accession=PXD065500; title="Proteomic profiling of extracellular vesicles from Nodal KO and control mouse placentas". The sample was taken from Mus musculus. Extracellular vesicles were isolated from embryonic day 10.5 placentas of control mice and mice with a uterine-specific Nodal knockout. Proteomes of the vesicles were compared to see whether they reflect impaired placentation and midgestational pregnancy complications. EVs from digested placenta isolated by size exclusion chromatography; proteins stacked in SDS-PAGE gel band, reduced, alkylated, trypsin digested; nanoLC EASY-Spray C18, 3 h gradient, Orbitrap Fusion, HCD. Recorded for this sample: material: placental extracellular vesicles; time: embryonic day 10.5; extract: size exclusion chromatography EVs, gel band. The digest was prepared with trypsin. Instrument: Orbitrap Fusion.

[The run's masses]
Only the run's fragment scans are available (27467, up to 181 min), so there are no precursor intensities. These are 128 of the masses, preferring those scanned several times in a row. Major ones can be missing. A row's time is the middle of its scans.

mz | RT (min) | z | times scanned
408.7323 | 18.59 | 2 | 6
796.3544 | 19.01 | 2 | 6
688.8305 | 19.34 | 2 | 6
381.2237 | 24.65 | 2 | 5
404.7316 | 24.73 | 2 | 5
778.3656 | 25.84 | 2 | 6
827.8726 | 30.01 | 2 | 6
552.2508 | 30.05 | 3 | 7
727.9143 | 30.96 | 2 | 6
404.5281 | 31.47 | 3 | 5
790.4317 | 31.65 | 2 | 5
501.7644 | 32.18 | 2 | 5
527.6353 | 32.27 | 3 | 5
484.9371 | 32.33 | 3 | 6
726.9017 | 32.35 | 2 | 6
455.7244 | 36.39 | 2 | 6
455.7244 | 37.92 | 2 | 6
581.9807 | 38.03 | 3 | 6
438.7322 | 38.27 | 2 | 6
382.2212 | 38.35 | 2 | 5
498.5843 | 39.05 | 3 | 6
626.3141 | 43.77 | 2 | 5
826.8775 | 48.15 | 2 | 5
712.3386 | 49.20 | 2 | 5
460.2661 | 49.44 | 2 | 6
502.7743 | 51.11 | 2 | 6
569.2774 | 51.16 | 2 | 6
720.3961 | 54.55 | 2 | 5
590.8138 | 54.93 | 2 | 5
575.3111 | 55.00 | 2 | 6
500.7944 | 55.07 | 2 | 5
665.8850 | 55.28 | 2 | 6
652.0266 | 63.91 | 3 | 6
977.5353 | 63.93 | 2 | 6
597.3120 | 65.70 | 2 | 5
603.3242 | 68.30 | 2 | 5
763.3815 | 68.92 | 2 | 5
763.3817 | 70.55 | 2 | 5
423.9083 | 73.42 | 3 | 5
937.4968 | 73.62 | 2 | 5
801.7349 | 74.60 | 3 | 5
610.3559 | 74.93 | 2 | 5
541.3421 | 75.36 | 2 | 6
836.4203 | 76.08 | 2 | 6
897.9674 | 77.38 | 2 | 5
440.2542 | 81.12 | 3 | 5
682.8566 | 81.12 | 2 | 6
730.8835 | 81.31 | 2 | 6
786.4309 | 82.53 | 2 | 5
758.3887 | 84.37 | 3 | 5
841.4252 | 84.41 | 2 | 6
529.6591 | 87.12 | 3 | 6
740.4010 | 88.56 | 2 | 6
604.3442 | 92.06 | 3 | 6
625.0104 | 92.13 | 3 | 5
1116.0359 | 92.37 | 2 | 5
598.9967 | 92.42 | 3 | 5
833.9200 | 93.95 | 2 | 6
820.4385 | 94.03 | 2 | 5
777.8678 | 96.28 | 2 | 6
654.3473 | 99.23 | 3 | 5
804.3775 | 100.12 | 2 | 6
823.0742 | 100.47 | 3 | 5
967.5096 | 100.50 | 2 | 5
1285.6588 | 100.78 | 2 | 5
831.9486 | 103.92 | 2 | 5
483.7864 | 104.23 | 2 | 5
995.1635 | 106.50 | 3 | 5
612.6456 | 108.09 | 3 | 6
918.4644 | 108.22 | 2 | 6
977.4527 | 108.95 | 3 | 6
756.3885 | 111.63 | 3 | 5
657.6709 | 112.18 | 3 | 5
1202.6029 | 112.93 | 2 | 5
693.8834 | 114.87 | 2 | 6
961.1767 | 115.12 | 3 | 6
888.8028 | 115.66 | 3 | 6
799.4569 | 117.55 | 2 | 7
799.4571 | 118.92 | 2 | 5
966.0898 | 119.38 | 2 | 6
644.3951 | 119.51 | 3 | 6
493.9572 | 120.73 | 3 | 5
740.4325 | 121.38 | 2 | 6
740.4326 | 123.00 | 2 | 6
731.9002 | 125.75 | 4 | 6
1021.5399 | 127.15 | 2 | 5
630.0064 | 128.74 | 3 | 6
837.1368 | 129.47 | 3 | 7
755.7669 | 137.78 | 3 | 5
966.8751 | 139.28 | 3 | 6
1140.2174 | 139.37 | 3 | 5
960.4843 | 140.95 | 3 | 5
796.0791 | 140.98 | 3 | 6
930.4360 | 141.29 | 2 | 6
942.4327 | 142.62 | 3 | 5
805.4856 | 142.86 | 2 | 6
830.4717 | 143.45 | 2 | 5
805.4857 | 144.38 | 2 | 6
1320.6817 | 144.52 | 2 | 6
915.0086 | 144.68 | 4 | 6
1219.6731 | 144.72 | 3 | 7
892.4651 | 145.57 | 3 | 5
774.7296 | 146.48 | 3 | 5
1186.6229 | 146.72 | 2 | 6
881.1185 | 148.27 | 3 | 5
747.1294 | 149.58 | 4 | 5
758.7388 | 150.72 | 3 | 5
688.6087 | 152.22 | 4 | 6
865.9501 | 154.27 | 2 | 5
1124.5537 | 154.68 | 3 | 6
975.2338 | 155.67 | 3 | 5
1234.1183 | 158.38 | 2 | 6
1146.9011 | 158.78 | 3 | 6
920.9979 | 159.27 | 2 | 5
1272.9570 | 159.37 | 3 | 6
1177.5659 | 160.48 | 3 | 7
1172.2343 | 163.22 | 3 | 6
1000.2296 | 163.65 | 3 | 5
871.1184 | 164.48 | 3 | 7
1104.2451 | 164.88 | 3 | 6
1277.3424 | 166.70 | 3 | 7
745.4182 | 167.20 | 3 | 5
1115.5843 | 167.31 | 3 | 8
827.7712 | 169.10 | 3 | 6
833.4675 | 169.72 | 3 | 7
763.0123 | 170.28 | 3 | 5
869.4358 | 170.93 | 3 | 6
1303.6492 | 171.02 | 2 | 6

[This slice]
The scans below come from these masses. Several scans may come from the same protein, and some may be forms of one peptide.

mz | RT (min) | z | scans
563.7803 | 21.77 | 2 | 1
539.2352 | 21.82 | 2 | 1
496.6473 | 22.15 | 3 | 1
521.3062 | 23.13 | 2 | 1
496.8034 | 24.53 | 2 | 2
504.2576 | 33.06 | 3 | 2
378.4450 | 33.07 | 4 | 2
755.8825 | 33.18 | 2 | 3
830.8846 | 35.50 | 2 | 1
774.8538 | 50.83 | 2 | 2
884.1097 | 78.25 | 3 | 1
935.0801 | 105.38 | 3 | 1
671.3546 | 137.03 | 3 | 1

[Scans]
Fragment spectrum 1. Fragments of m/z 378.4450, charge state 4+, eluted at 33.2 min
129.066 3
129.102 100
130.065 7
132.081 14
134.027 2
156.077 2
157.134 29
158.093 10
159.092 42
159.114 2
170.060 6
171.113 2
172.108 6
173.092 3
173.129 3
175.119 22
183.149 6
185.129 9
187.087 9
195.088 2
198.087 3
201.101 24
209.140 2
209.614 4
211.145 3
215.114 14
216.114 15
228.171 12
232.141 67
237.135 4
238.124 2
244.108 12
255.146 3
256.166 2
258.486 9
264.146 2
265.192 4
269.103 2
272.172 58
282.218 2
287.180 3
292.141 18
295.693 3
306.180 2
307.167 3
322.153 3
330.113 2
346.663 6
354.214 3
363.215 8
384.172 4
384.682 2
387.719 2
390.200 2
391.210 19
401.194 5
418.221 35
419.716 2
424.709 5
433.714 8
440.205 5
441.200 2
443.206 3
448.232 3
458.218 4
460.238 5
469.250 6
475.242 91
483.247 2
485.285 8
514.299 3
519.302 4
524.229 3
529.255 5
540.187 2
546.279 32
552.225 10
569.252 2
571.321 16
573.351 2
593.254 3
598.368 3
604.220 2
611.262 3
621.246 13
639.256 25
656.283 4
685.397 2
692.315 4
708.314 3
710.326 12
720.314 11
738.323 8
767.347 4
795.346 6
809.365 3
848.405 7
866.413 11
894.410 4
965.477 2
Peak labels: 175.119 (y1 +R) | 232.141 (y2 +G) | 418.221 (y3 +W) | 209.614 (y3^2+) | 475.242 (y4 +G) | 238.124 (y4^2+) | 546.279 (y5 +A) | 228.171 (b2 +VK) | 519.302 (b5 +PGH) | 390.200 (b7^2+ +VC[+58.0055]) | 866.413 (b8 +S) | 433.714 (b8^2+) | 483.247 (b9^2+ +V) | 158.093 (y1-NH3) | 215.114 (y2-NH3) | 401.194 (y3-NH3) | 201.101 (y3-NH3^2+) | 458.218 (y4-NH3) | 529.255 (y5-NH3) | 211.145 (b2-NH3) | 848.405 (b8-H2O) | 424.709 (b8-H2O^2+) | 129.066 (int(AG)) | 171.113 (int(VA)) | 195.088 (int(GH)) | 209.140 (int(HV-CO)) | 216.114 (int(GW-CO)) | 237.135 (int(HV)) | 244.108 (int(GW)) | 292.141 (int(PGH)) | 391.210 (int(PGHV)) | 552.225 (int(PGHVC[+58.0055])) | 639.256 (int(PGHVC[+58.0055]S)) | 159.092 (imm W)
Plausible peptides:
* VKPGHVC[+58.0055]SVAGWGR (confidence 0.90)

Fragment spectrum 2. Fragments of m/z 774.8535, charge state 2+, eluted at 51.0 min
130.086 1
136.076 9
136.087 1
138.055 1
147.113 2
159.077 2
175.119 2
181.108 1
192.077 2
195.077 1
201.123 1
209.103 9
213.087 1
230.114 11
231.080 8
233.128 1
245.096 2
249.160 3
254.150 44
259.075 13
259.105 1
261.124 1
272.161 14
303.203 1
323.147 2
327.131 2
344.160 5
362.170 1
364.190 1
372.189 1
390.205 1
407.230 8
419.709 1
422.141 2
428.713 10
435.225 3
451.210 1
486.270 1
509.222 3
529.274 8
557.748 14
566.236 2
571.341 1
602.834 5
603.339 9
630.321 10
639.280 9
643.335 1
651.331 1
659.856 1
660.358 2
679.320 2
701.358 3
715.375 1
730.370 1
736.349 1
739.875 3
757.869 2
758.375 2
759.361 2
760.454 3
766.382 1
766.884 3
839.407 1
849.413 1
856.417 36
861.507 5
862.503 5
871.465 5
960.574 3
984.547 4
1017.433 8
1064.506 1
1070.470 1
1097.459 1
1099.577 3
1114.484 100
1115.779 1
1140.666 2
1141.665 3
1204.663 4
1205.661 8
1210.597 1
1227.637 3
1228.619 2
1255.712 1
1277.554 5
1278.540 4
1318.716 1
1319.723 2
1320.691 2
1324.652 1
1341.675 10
Peak labels: 175.119 (y1 +R) | 529.274 (y4 +PQE) | 630.321 (y5 +T) | 759.361 (y6 +E) | 856.417 (y7 +P) | 428.713 (y7^2+) | 1017.433 (y8 +C[+58.0055]) | 509.222 (y8^2+) | 1114.484 (y9 +P) | 557.748 (y9^2+) | 1277.554 (y10 +Y) | 639.280 (y10^2+) | 159.077 (b2 +AS) | 272.161 (b3 +L) | 435.225 (b4 +Y) | 419.709 (y7-H2O^2+) | 1097.459 (y9-NH3) | 254.150 (b3-H2O) | 407.230 (a4) | 201.123 (int(SL)) | 231.080 (int(PC[+58.0055]-CO)) | 233.128 (int(YP-CO)) | 259.075 (int(PC[+58.0055])) | 261.124 (int(YP)) | 364.190 (int(SLY)) | 422.141 (int(YPC[+58.0055])) | 136.076 (imm Y) | 1278.540 (y10 13C)
Plausible peptides:
* ASLYPC[+58.0055]PETPQER (confidence 0.90)
Likely interfering peptide: TQNPM[+15.9949]VTGTSVLGVK (2+), giving 147.113 (y1) | 230.114 (b2) | 303.203 (y3) | 344.160 (b3) | 760.454 (y8) | 861.507 (y9) | 960.574 (y10) | 1204.663 (y12) | 1318.716 (y13)

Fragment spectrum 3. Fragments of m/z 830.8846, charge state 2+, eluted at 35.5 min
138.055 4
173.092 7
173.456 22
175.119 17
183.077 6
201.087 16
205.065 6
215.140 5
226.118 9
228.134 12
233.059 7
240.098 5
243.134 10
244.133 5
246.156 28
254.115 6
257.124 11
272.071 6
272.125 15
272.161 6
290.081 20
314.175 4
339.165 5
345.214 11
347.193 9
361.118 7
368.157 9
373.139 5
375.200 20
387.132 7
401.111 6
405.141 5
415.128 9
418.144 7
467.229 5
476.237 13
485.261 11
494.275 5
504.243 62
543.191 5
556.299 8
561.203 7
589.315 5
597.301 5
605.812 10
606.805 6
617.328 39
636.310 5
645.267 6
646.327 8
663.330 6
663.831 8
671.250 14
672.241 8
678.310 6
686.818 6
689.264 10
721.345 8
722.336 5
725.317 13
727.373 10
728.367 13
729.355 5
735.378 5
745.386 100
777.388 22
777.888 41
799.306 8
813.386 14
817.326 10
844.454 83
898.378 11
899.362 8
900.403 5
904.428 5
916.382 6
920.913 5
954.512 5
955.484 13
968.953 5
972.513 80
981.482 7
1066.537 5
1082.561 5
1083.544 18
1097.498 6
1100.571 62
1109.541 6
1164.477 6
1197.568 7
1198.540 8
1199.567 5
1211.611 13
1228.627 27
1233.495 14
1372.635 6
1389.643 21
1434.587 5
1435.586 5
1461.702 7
Peak labels: 175.119 (y1 +R) | 246.156 (y2 +A) | 375.200 (y3 +E) | 504.243 (y4 +E) | 617.328 (y5 +I) | 745.386 (y6 +Q) | 844.454 (y7 +V) | 972.513 (y8 +Q) | 1100.571 (y9 +Q) | 1228.627 (y10 +Q) | 1389.643 (y11 +C[+58.0055]) | 201.087 (b2 +EA) | 272.125 (b3 +A) | 561.203 (b5 +C[+58.0055]Q) | 689.264 (b6 +Q) | 817.326 (b7 +Q) | 916.382 (b8 +V) | 727.373 (y6-H2O) | 728.367 (y6-NH3) | 954.512 (y8-H2O) | 955.484 (y8-NH3) | 1082.561 (y9-H2O) | 1083.544 (y9-NH3) | 1211.611 (y10-NH3) | 605.812 (y10-H2O^2+) | 1372.635 (y11-NH3) | 686.818 (y11-NH3^2+) | 722.336 (y12-NH3^2+) | 183.077 (b2-H2O) | 254.115 (b3-H2O) | 415.128 (b4-H2O) | 543.191 (b5-H2O) | 671.250 (b6-H2O) | 799.306 (b7-H2O) | 898.378 (b8-H2O) | 899.362 (b8-NH3) | 173.092 (a2) | 244.133 (a3) | 205.065 (int(AC[+58.0055]-CO)) | 215.140 (int(IE-CO)) | 228.134 (int(QV)) | 233.059 (int(AC[+58.0055])) | 243.134 (int(IE)) | 257.124 (int(QQ)) | 290.081 (int(C[+58.0055]Q)) | 361.118 (int(AC[+58.0055]Q)) | 418.144 (int(C[+58.0055]QQ))
Plausible peptides:
* EAAC[+58.0055]QQQVQIEEAR (confidence 0.90)

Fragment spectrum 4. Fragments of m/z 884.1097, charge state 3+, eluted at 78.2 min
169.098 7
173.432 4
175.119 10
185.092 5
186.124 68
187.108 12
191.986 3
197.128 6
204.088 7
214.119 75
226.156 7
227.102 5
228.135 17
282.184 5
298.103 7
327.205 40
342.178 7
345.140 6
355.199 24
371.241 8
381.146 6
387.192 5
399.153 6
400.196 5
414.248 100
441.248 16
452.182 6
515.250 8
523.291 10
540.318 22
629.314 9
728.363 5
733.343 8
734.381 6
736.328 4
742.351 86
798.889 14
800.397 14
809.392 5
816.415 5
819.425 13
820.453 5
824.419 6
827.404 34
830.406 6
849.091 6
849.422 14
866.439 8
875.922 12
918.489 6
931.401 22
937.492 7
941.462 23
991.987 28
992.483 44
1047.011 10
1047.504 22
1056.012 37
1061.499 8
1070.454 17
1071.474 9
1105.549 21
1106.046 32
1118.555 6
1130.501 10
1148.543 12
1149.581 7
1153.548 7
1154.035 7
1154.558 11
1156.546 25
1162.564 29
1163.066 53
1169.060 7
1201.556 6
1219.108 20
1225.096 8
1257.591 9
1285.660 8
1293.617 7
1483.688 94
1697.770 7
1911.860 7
Peak labels: 175.119 (y1 +R) | 414.248 (y4 +PAA) | 931.401 (y9) | 1156.546 (y11 +PK) | 1257.591 (y12 +T) | 1483.688 (y14 +PE) | 742.351 (y14^2+) | 798.889 (y15^2+ +I) | 827.404 (y16^2+ +G) | 941.462 (y18^2+ +DL) | 991.987 (y19^2+ +T) | 1056.012 (y20^2+ +Q) | 1105.549 (y21^2+ +V) | 1162.564 (y22^2+ +N) | 1219.108 (y23^2+ +I) | 214.119 (b2 +NV) | 327.205 (b3 +I) | 441.248 (b4 +N) | 540.318 (b5 +V) | 733.343 (y14-H2O^2+) | 1047.011 (y20-H2O^2+) | 1047.504 (y20-NH3^2+) | 1153.548 (y22-H2O^2+) | 523.291 (b5-NH3) | 866.439 (b8-H2O) | 186.124 (a2) | 169.098 (int(PA)) | 185.092 (int(PS)) | 226.156 (int(PK)) | 227.102 (int(PE)) | 228.135 (int(IN)) | 342.178 (int(NVQ)) | 345.140 (int(QTD)) | 387.192 (int(TDLG)) | 992.483 (y19^2+ 13C) | 1106.046 (y21^2+ 13C) | 1154.035 (y22-H2O^2+ 13C) | 1163.066 (y22^2+ 13C)
Plausible peptides:
* NVINVQTDLGIPETPKPSC[+58.0055]GDPAAR (confidence 0.90)

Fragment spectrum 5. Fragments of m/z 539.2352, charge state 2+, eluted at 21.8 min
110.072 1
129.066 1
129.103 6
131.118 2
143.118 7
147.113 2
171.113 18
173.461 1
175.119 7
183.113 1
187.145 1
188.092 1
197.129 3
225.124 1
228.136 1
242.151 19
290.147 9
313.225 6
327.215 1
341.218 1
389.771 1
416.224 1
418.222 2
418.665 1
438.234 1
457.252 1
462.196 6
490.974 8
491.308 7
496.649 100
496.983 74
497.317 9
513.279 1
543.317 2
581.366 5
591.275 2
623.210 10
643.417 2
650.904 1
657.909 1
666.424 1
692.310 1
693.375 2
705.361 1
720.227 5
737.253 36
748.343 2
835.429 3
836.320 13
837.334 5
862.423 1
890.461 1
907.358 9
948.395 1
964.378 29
Peak labels: 175.119 (y1 +R) | 290.147 (y2 +D) | 462.196 (y4 +GD) | 623.210 (y5 +C[+58.0055]) | 737.253 (y6 +N) | 836.320 (y7 +V) | 418.665 (y7^2+) | 907.358 (y8 +A) | 964.378 (y9 +G) | 171.113 (b2 +IG) | 242.151 (b3 +A) | 341.218 (b4 +V) | 720.227 (y6-NH3) | 438.234 (b5-NH3) | 143.118 (a2) | 313.225 (a4) | 228.136 (int(GAV)) | 837.334 (y7 13C)
Plausible peptides:
* IGAVNC[+58.0055]GDDR (confidence 0.90)

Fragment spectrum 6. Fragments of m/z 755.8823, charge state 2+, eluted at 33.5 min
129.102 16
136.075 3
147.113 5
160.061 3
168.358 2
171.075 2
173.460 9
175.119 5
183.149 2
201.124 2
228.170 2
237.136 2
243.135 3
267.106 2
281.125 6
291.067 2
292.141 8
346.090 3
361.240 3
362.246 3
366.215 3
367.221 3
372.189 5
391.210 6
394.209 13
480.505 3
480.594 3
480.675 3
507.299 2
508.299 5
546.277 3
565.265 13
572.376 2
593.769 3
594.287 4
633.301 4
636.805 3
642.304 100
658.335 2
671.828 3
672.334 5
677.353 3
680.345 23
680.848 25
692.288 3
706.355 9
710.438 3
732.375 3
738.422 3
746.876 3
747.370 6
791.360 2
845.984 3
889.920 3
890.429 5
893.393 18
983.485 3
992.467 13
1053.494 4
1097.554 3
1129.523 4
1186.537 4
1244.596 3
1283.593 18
Same neutral mass as scan 1, at another charge and at about the same time. Recurring here: that scan's b2, y1 and y5.
Peak labels: 175.119 (y1 +R) | 546.277 (y5) | 732.375 (y7 +SV) | 893.393 (y8 +C[+58.0055]) | 992.467 (y9 +V) | 1129.523 (y10 +H) | 565.265 (y10^2+) | 1186.537 (y11 +G) | 593.769 (y11^2+) | 1283.593 (y12 +P) | 642.304 (y12^2+) | 706.355 (y13^2+ +K) | 228.170 (b2 +VK) | 633.301 (y12-H2O^2+) | 746.876 (precursor-H2O^2+) | 747.370 (precursor-NH3^2+) | 237.136 (int(HV)) | 292.141 (int(PGH)) | 391.210 (int(PGHV))
Plausible peptides:
* VKPGHVC[+58.0055]SVAGWGR (confidence 0.90)

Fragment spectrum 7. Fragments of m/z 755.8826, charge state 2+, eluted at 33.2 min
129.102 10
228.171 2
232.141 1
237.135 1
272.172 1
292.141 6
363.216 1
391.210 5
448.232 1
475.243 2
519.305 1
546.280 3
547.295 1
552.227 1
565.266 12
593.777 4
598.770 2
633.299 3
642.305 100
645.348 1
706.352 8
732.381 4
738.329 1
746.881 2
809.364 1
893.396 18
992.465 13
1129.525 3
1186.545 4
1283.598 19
The same neutral mass as scan 1, at another charge and at about the same time. Recurring here: that scan's b2, b5, y2, y4 and y5.
Peak labels: 232.141 (y2 +GR) | 475.243 (y4 +GW) | 546.280 (y5 +A) | 645.348 (y6 +V) | 732.381 (y7 +S) | 893.396 (y8 +C[+58.0055]) | 992.465 (y9 +V) | 1129.525 (y10 +H) | 565.266 (y10^2+) | 1186.545 (y11 +G) | 593.777 (y11^2+) | 1283.598 (y12 +P) | 642.305 (y12^2+) | 706.352 (y13^2+ +K) | 228.171 (b2 +VK) | 519.305 (b5 +PGH) | 633.299 (y12-H2O^2+) | 746.881 (precursor-H2O^2+) | 237.135 (int(HV)) | 292.141 (int(PGH)) | 391.210 (int(PGHV)) | 552.227 (int(PGHVC[+58.0055]))
Plausible peptides:
* VKPGHVC[+58.0055]SVAGWGR (confidence 0.90)

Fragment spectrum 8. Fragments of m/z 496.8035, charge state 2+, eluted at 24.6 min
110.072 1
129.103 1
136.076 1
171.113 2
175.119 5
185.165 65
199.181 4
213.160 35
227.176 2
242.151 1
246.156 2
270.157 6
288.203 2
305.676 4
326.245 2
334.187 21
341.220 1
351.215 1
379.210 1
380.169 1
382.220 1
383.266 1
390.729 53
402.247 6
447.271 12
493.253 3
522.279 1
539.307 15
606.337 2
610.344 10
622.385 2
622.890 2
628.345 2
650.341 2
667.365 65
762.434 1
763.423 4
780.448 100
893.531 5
Peak labels: 175.119 (y1 +R) | 288.203 (y2 +I) | 402.247 (y3 +N) | 539.307 (y4 +H) | 270.157 (y4^2+) | 610.344 (y5 +A) | 305.676 (y5^2+) | 667.365 (y6 +G) | 334.187 (y6^2+) | 780.448 (y7 +L) | 390.729 (y7^2+) | 893.531 (y8 +I) | 447.271 (y8^2+) | 213.160 (b2 +VI) | 326.245 (b3 +L) | 383.266 (b4 +G) | 522.279 (y4-NH3) | 650.341 (y6-NH3) | 763.423 (y7-NH3) | 185.165 (a2) | 171.113 (int(LG)) | 199.181 (int(IL-CO)) | 227.176 (int(IL)) | 242.151 (int(LGA)) | 379.210 (int(LGAH)) | 380.169 (int(GAHN)) | 110.072 (imm H)
Plausible peptides:
* VILGAHNIR (confidence 0.99)

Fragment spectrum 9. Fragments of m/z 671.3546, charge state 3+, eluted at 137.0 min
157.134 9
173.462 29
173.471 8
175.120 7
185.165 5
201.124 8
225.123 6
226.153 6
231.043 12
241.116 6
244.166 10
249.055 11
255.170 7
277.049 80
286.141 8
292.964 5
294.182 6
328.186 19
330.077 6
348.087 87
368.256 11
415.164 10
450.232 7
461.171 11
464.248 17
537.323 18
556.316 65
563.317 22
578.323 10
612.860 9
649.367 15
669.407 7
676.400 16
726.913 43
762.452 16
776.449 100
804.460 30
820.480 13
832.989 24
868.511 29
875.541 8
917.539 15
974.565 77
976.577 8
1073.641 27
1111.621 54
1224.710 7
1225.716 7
Peak labels: 175.120 (y1 +R) | 464.248 (y4 +STT) | 563.317 (y5 +V) | 676.400 (y6 +I) | 804.460 (y7 +Q) | 917.539 (y8 +I) | 974.565 (y9 +G) | 1111.621 (y10 +H) | 556.316 (y10^2+) | 1224.710 (y11 +I) | 612.860 (y11^2+) | 669.407 (y12^2+ +L) | 726.913 (y13^2+ +D) | 776.449 (y14^2+ +V) | 832.989 (y15^2+ +I) | 868.511 (y16^2+ +A) | 277.049 (b2 +C[+58.0055]D) | 348.087 (b3 +A) | 461.171 (b4 +I) | 330.077 (b3-H2O) | 249.055 (a2) | 328.186 (int(IVD)) | 1225.716 (y11 13C)
Plausible peptides:
* C[+58.0055]DAIVDLIHGIQIVSTTR (confidence 0.90)

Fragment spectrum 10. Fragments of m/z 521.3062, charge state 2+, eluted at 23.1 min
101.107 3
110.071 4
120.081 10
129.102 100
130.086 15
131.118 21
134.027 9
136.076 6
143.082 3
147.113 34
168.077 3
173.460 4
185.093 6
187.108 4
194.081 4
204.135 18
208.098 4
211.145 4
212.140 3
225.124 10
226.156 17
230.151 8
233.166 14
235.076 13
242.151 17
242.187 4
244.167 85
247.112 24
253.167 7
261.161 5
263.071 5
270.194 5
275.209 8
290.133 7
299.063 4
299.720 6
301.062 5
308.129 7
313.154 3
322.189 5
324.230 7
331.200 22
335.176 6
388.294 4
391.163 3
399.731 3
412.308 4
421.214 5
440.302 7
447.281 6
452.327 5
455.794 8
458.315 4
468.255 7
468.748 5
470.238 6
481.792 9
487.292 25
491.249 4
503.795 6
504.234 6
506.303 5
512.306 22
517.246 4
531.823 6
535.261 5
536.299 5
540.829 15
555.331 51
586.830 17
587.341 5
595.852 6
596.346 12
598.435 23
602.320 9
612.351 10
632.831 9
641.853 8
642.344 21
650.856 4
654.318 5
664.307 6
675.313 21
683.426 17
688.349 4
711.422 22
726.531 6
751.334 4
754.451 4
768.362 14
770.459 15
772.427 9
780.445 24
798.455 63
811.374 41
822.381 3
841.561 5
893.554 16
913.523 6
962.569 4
Peak labels: 147.113 (y1 +K) | 275.209 (y2 +K) | 711.422 (y6) | 798.455 (y7 +S) | 399.731 (y7^2+) | 913.523 (y8 +D) | 517.246 (b5) | 129.102 (y1-H2O) | 130.086 (y1-NH3) | 780.445 (y7-H2O) | 313.154 (b3-H2O) | 612.351 (b6-H2O) | 101.107 (a1) | 512.306 (precursor-H2O^2+) | 110.071 (imm H)
Plausible peptides:
* KDSVSLHKK (confidence 0.80)

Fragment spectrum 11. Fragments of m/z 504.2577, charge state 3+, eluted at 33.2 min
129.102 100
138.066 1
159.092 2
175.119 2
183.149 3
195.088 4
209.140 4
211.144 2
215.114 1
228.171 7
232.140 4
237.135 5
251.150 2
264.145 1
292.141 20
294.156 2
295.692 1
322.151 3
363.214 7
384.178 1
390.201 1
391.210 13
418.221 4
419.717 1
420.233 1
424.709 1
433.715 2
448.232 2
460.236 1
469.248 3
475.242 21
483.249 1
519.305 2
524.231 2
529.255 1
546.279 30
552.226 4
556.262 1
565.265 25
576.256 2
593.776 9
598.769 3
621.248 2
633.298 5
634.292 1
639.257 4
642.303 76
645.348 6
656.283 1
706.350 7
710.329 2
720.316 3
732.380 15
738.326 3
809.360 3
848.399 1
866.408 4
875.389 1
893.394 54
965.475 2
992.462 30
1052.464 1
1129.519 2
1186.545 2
The same neutral mass as scan 1, in a different charge state and at about the same time. Recurring here: that scan's b7^2+, b8^2+, b9^2+, y1, y2, y3, y4 and y5.
Peak labels: 175.119 (y1 +R) | 232.140 (y2 +G) | 418.221 (y3 +W) | 475.242 (y4 +G) | 546.279 (y5 +A) | 645.348 (y6 +V) | 732.380 (y7 +S) | 893.394 (y8 +C[+58.0055]) | 992.462 (y9 +V) | 1129.519 (y10 +H) | 565.265 (y10^2+) | 1186.545 (y11 +G) | 593.776 (y11^2+) | 642.303 (y12^2+ +P) | 706.350 (y13^2+ +K) | 228.171 (b2 +VK) | 519.305 (b5 +PGH) | 390.201 (b7^2+ +VC[+58.0055]) | 433.715 (b8^2+ +S) | 483.249 (b9^2+ +V) | 215.114 (y2-NH3) | 529.255 (y5-NH3) | 875.389 (y8-H2O) | 556.262 (y10-H2O^2+) | 633.298 (y12-H2O^2+) | 211.144 (b2-NH3) | 251.150 (b5-H2O^2+) | 424.709 (b8-H2O^2+) | 195.088 (int(GH)) | 209.140 (int(HV-CO)) | 237.135 (int(HV)) | 292.141 (int(PGH)) | 294.156 (int(GHV)) | 391.210 (int(PGHV)) | 420.233 (int(KPGH)) | 552.226 (int(PGHVC[+58.0055])) | 639.257 (int(PGHVC[+58.0055]S)) | 159.092 (imm W)
Plausible peptides:
* VKPGHVC[+58.0055]SVAGWGR (confidence 0.90)

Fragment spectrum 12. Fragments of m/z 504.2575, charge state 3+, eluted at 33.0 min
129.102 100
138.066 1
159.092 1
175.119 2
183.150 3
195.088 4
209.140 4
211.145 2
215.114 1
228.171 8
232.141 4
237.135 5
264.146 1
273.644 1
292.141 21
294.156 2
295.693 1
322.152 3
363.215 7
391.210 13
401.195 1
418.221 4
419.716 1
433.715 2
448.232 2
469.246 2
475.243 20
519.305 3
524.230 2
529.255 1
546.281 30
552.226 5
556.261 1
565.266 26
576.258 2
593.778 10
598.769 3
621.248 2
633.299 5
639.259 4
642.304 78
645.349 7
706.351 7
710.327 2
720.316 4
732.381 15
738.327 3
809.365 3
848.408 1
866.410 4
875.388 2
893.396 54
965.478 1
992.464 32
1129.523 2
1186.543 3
Same neutral mass as scan 7, in a different charge state and at about the same time. Shared peaks include that scan's y8, y9, y10, y10^2+, y11, y11^2+, y12^2+ and y13^2+.
Peak labels: 175.119 (y1 +R) | 232.141 (y2 +G) | 418.221 (y3 +W) | 475.243 (y4 +G) | 546.281 (y5 +A) | 273.644 (y5^2+) | 645.349 (y6 +V) | 732.381 (y7 +S) | 893.396 (y8 +C[+58.0055]) | 992.464 (y9 +V) | 1129.523 (y10 +H) | 565.266 (y10^2+) | 1186.543 (y11 +G) | 593.778 (y11^2+) | 642.304 (y12^2+ +P) | 706.351 (y13^2+ +K) | 228.171 (b2 +VK) | 519.305 (b5 +PGH) | 433.715 (b8^2+ +VC[+58.0055]S) | 215.114 (y2-NH3) | 401.195 (y3-NH3) | 529.255 (y5-NH3) | 875.388 (y8-H2O) | 556.261 (y10-H2O^2+) | 633.299 (y12-H2O^2+) | 211.145 (b2-NH3) | 848.408 (b8-H2O) | 195.088 (int(GH)) | 209.140 (int(HV-CO)) | 237.135 (int(HV)) | 292.141 (int(PGH)) | 294.156 (int(GHV)) | 391.210 (int(PGHV)) | 552.226 (int(PGHVC[+58.0055])) | 639.259 (int(PGHVC[+58.0055]S)) | 159.092 (imm W)
Plausible peptides:
* VKPGHVC[+58.0055]SVAGWGR (confidence 0.90)

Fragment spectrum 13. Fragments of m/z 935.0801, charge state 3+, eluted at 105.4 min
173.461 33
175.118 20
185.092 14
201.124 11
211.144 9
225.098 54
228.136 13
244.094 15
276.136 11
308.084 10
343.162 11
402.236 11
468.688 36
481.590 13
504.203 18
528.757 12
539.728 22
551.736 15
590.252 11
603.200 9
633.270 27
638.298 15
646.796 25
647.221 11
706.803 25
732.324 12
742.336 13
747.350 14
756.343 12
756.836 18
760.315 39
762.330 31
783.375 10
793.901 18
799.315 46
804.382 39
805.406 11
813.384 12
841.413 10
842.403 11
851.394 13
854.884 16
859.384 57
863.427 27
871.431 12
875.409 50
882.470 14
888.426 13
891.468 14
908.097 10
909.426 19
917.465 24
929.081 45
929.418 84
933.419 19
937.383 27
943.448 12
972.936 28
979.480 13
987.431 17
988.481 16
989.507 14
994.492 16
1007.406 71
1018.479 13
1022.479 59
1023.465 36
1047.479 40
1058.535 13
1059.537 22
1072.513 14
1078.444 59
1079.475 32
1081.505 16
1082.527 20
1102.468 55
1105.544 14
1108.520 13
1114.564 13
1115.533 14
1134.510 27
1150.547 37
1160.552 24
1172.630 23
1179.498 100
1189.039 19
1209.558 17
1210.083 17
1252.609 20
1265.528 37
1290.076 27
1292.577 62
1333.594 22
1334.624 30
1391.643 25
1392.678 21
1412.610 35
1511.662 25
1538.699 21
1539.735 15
Peak labels: 175.118 (y1 +R) | 638.298 (y6) | 799.315 (y7 +C[+58.0055]) | 468.688 (y8^2+ +H) | 1007.406 (y9 +A) | 504.203 (y9^2+) | 1078.444 (y10 +A) | 539.728 (y10^2+) | 1179.498 (y11 +T) | 590.252 (y11^2+) | 1292.577 (y12 +L) | 646.796 (y12^2+) | 1391.643 (y13 +V) | 1538.699 (y14 +F) | 851.394 (y15^2+ +Y) | 972.936 (y17^2+ +QD) | 1022.479 (y18^2+ +V) | 1209.558 (y22^2+) | 1290.076 (y23^2+ +C[+58.0055]) | 1333.594 (y24^2+ +S) | 225.098 (b2 +HS) | 647.221 (b6) | 760.315 (b7 +L) | 859.384 (b8 +V) | 987.431 (b9 +Q) | 1102.468 (b10 +D) | 551.736 (b10^2+) | 1265.528 (b11 +Y) | 633.270 (b11^2+) | 1412.610 (b12 +F) | 706.803 (b12^2+) | 1511.662 (b13 +V) | 756.343 (b13^2+) | 863.427 (b15^2+ +LT) | 842.403 (y15-H2O^2+) | 747.350 (b13-H2O^2+) | 804.382 (b14-NH3^2+) | 854.884 (b15-NH3^2+) | 732.324 (a7) | 929.081 (precursor-H2O^3+) | 929.418 (precursor-NH3^3+) | 228.136 (int(VQ)) | 244.094 (int(QD)) | 343.162 (int(VQD)) | 756.836 (b13^2+ 13C)
Plausible peptides:
* HSC[+58.0055]GGFLVQDYFVLTAAHC[+58.0055]TGSSMR (confidence 0.90)

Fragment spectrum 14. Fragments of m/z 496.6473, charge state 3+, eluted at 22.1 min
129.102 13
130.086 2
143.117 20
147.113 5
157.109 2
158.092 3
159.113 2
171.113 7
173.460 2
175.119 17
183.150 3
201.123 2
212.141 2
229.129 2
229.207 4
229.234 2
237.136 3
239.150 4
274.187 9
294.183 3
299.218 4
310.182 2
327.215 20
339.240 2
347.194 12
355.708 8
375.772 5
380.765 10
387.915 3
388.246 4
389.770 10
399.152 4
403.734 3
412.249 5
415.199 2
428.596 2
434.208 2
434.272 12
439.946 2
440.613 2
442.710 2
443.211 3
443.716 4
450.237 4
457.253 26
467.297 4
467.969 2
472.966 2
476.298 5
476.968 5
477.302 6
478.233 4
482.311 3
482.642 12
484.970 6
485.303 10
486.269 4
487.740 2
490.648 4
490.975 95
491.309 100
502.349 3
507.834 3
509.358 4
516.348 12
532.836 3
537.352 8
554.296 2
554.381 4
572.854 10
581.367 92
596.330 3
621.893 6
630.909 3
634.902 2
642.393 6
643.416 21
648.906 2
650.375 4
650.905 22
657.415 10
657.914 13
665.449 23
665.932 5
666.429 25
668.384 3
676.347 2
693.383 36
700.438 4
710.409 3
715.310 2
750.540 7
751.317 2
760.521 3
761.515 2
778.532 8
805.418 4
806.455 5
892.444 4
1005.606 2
Peak labels: 175.119 (y1 +R) | 457.253 (y4 +PNA) | 229.129 (y4^2+) | 710.409 (y6 +PR) | 355.708 (y6^2+) | 412.249 (y7^2+ +L) | 476.298 (y8^2+ +K) | 532.836 (y9^2+ +L) | 581.367 (y10^2+ +P) | 387.915 (y10^3+) | 439.946 (y11^3+ +R) | 472.966 (y12^3+ +V) | 171.113 (b2 +AV) | 327.215 (b3 +R) | 537.352 (b5 +PL) | 665.449 (b6 +K) | 778.532 (b7 +L) | 389.770 (b7^2+) | 516.348 (b9^2+ +PR) | 621.893 (b11^2+ +PN) | 657.415 (b12^2+ +A) | 157.109 (y1-H2O) | 158.092 (y1-NH3) | 596.330 (y5-NH3) | 693.383 (y6-NH3) | 347.194 (y6-NH3^2+) | 403.734 (y7-NH3^2+) | 572.854 (y10-NH3^2+) | 650.905 (y11-NH3^2+) | 700.438 (y12-NH3^2+) | 760.521 (b7-H2O) | 380.765 (b7-H2O^2+) | 507.834 (b9-NH3^2+) | 648.906 (b12-NH3^2+) | 143.117 (a2) | 299.218 (a3) | 509.358 (a5) | 750.540 (a7) | 490.648 (precursor-H2O^3+) | 490.975 (precursor-NH3^3+) | 339.240 (int(PLK)) | 388.246 (y10^3+ 13C) | 491.309 (precursor-NH3^3+ 13C) | 657.914 (b12^2+ 13C) | 761.515 (b7-H2O 13C)
Plausible peptides:
* AVRPLKLPRPNAR (confidence 0.99)

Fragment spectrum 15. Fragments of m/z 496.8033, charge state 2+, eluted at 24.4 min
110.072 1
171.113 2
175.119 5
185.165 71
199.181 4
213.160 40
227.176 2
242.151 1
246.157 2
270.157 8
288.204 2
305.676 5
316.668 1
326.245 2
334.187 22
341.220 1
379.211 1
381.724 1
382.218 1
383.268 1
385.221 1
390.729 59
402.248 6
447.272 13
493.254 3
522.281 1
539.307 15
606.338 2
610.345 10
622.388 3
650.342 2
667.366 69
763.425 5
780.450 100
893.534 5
The same precursor as scan 8 and at about the same time. Recurring here: that scan's y5, y5^2+, y6, y6^2+, y7, y7^2+, y8 and y8^2+.
Peak labels: 175.119 (y1 +R) | 288.204 (y2 +I) | 402.248 (y3 +N) | 539.307 (y4 +H) | 270.157 (y4^2+) | 610.345 (y5 +A) | 305.676 (y5^2+) | 667.366 (y6 +G) | 334.187 (y6^2+) | 780.450 (y7 +L) | 390.729 (y7^2+) | 893.534 (y8 +I) | 447.272 (y8^2+) | 213.160 (b2 +VI) | 326.245 (b3 +L) | 383.268 (b4 +G) | 385.221 (y3-NH3) | 522.281 (y4-NH3) | 650.342 (y6-NH3) | 763.425 (y7-NH3) | 382.218 (y7-NH3^2+) | 185.165 (a2) | 171.113 (int(LG)) | 199.181 (int(IL-CO)) | 227.176 (int(IL)) | 242.151 (int(LGA)) | 379.211 (int(LGAH)) | 110.072 (imm H)
Plausible peptides:
* VILGAHNIR (confidence 0.99)

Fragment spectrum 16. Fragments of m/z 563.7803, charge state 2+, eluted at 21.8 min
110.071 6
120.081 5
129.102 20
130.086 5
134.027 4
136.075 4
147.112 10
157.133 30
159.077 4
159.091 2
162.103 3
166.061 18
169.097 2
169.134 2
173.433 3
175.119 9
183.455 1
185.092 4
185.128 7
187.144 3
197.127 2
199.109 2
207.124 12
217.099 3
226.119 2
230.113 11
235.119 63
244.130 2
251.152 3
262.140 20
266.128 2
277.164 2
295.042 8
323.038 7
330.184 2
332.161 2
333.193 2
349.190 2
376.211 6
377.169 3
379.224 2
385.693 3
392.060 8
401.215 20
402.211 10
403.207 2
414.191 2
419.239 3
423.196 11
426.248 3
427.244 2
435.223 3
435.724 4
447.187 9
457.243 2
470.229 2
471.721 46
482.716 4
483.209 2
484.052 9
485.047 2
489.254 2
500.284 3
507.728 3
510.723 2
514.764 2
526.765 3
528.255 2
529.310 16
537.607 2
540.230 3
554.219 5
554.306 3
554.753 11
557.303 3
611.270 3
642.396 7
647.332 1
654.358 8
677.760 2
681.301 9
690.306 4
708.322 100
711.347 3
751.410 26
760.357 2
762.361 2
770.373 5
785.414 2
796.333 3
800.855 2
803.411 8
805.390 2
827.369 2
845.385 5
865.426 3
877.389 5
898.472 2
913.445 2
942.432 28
Peak labels: 147.112 (y1 +K) | 262.140 (y2 +D) | 377.169 (y3 +D) | 540.230 (y4 +Y) | 611.270 (y5 +A) | 708.322 (y6 +P) | 845.385 (y7 +H) | 423.196 (y7^2+) | 942.432 (y8 +P) | 471.721 (y8^2+) | 528.255 (y9^2+ +I) | 185.128 (b2 +AI) | 419.239 (b4 +PH) | 865.426 (b8) | 129.102 (y1-H2O) | 130.086 (y1-NH3) | 244.130 (y2-H2O) | 690.306 (y6-H2O) | 827.369 (y7-H2O) | 414.191 (y7-H2O^2+) | 157.133 (a2) | 169.097 (int(PA)) | 207.124 (int(PH-CO)) | 235.119 (int(PH)) | 332.161 (int(PAY)) | 403.207 (int(PHPA)) | 447.187 (int(PAYD)) | 681.301 (int(PHPAYD)) | 110.071 (imm H) | 136.075 (imm Y)
Plausible peptides:
* AIPHPAYDDK (confidence 0.99)

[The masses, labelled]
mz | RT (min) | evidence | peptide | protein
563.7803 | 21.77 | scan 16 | AIPHPAYDDK | Gzmf
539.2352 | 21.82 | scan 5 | IGAVNC[+58.0055]GDDR | Dnajc10
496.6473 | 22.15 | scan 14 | AVRPLKLPRPNAR | Gzmf (or a close relative)
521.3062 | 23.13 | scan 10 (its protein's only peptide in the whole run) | KDSVSLHKK (uncertain) | Usp24, if the peptide is right (rests on one peptide)
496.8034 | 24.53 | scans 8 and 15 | VILGAHNIR | Gzmf
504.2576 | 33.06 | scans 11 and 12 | VKPGHVC[+58.0055]SVAGWGR | Gzmf
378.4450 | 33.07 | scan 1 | VKPGHVC[+58.0055]SVAGWGR | Gzmf
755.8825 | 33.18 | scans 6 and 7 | VKPGHVC[+58.0055]SVAGWGR | Gzmf
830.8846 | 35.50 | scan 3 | EAAC[+58.0055]QQQVQIEEAR | Agrn
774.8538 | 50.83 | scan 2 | ASLYPC[+58.0055]PETPQER | Atp6v0a1
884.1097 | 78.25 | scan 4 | NVINVQTDLGIPETPKPSC[+58.0055]GDPAAR | Ptprc
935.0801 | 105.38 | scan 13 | HSC[+58.0055]GGFLVQDYFVLTAAHC[+58.0055]TGSSMR | Gzmf
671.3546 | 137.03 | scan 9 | C[+58.0055]DAIVDLIHGIQIVSTTR | Nup210

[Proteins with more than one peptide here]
- Scans 1, 6, 7, 8, 11, 12, 13, 14, 15 and 16: 5 peptides of Granzyme F (Gzmf, P08883). These scans cover residues 48-81, 95-104 and 124-150 of its 248 residues. 1 of the peptides could also come from a close relative.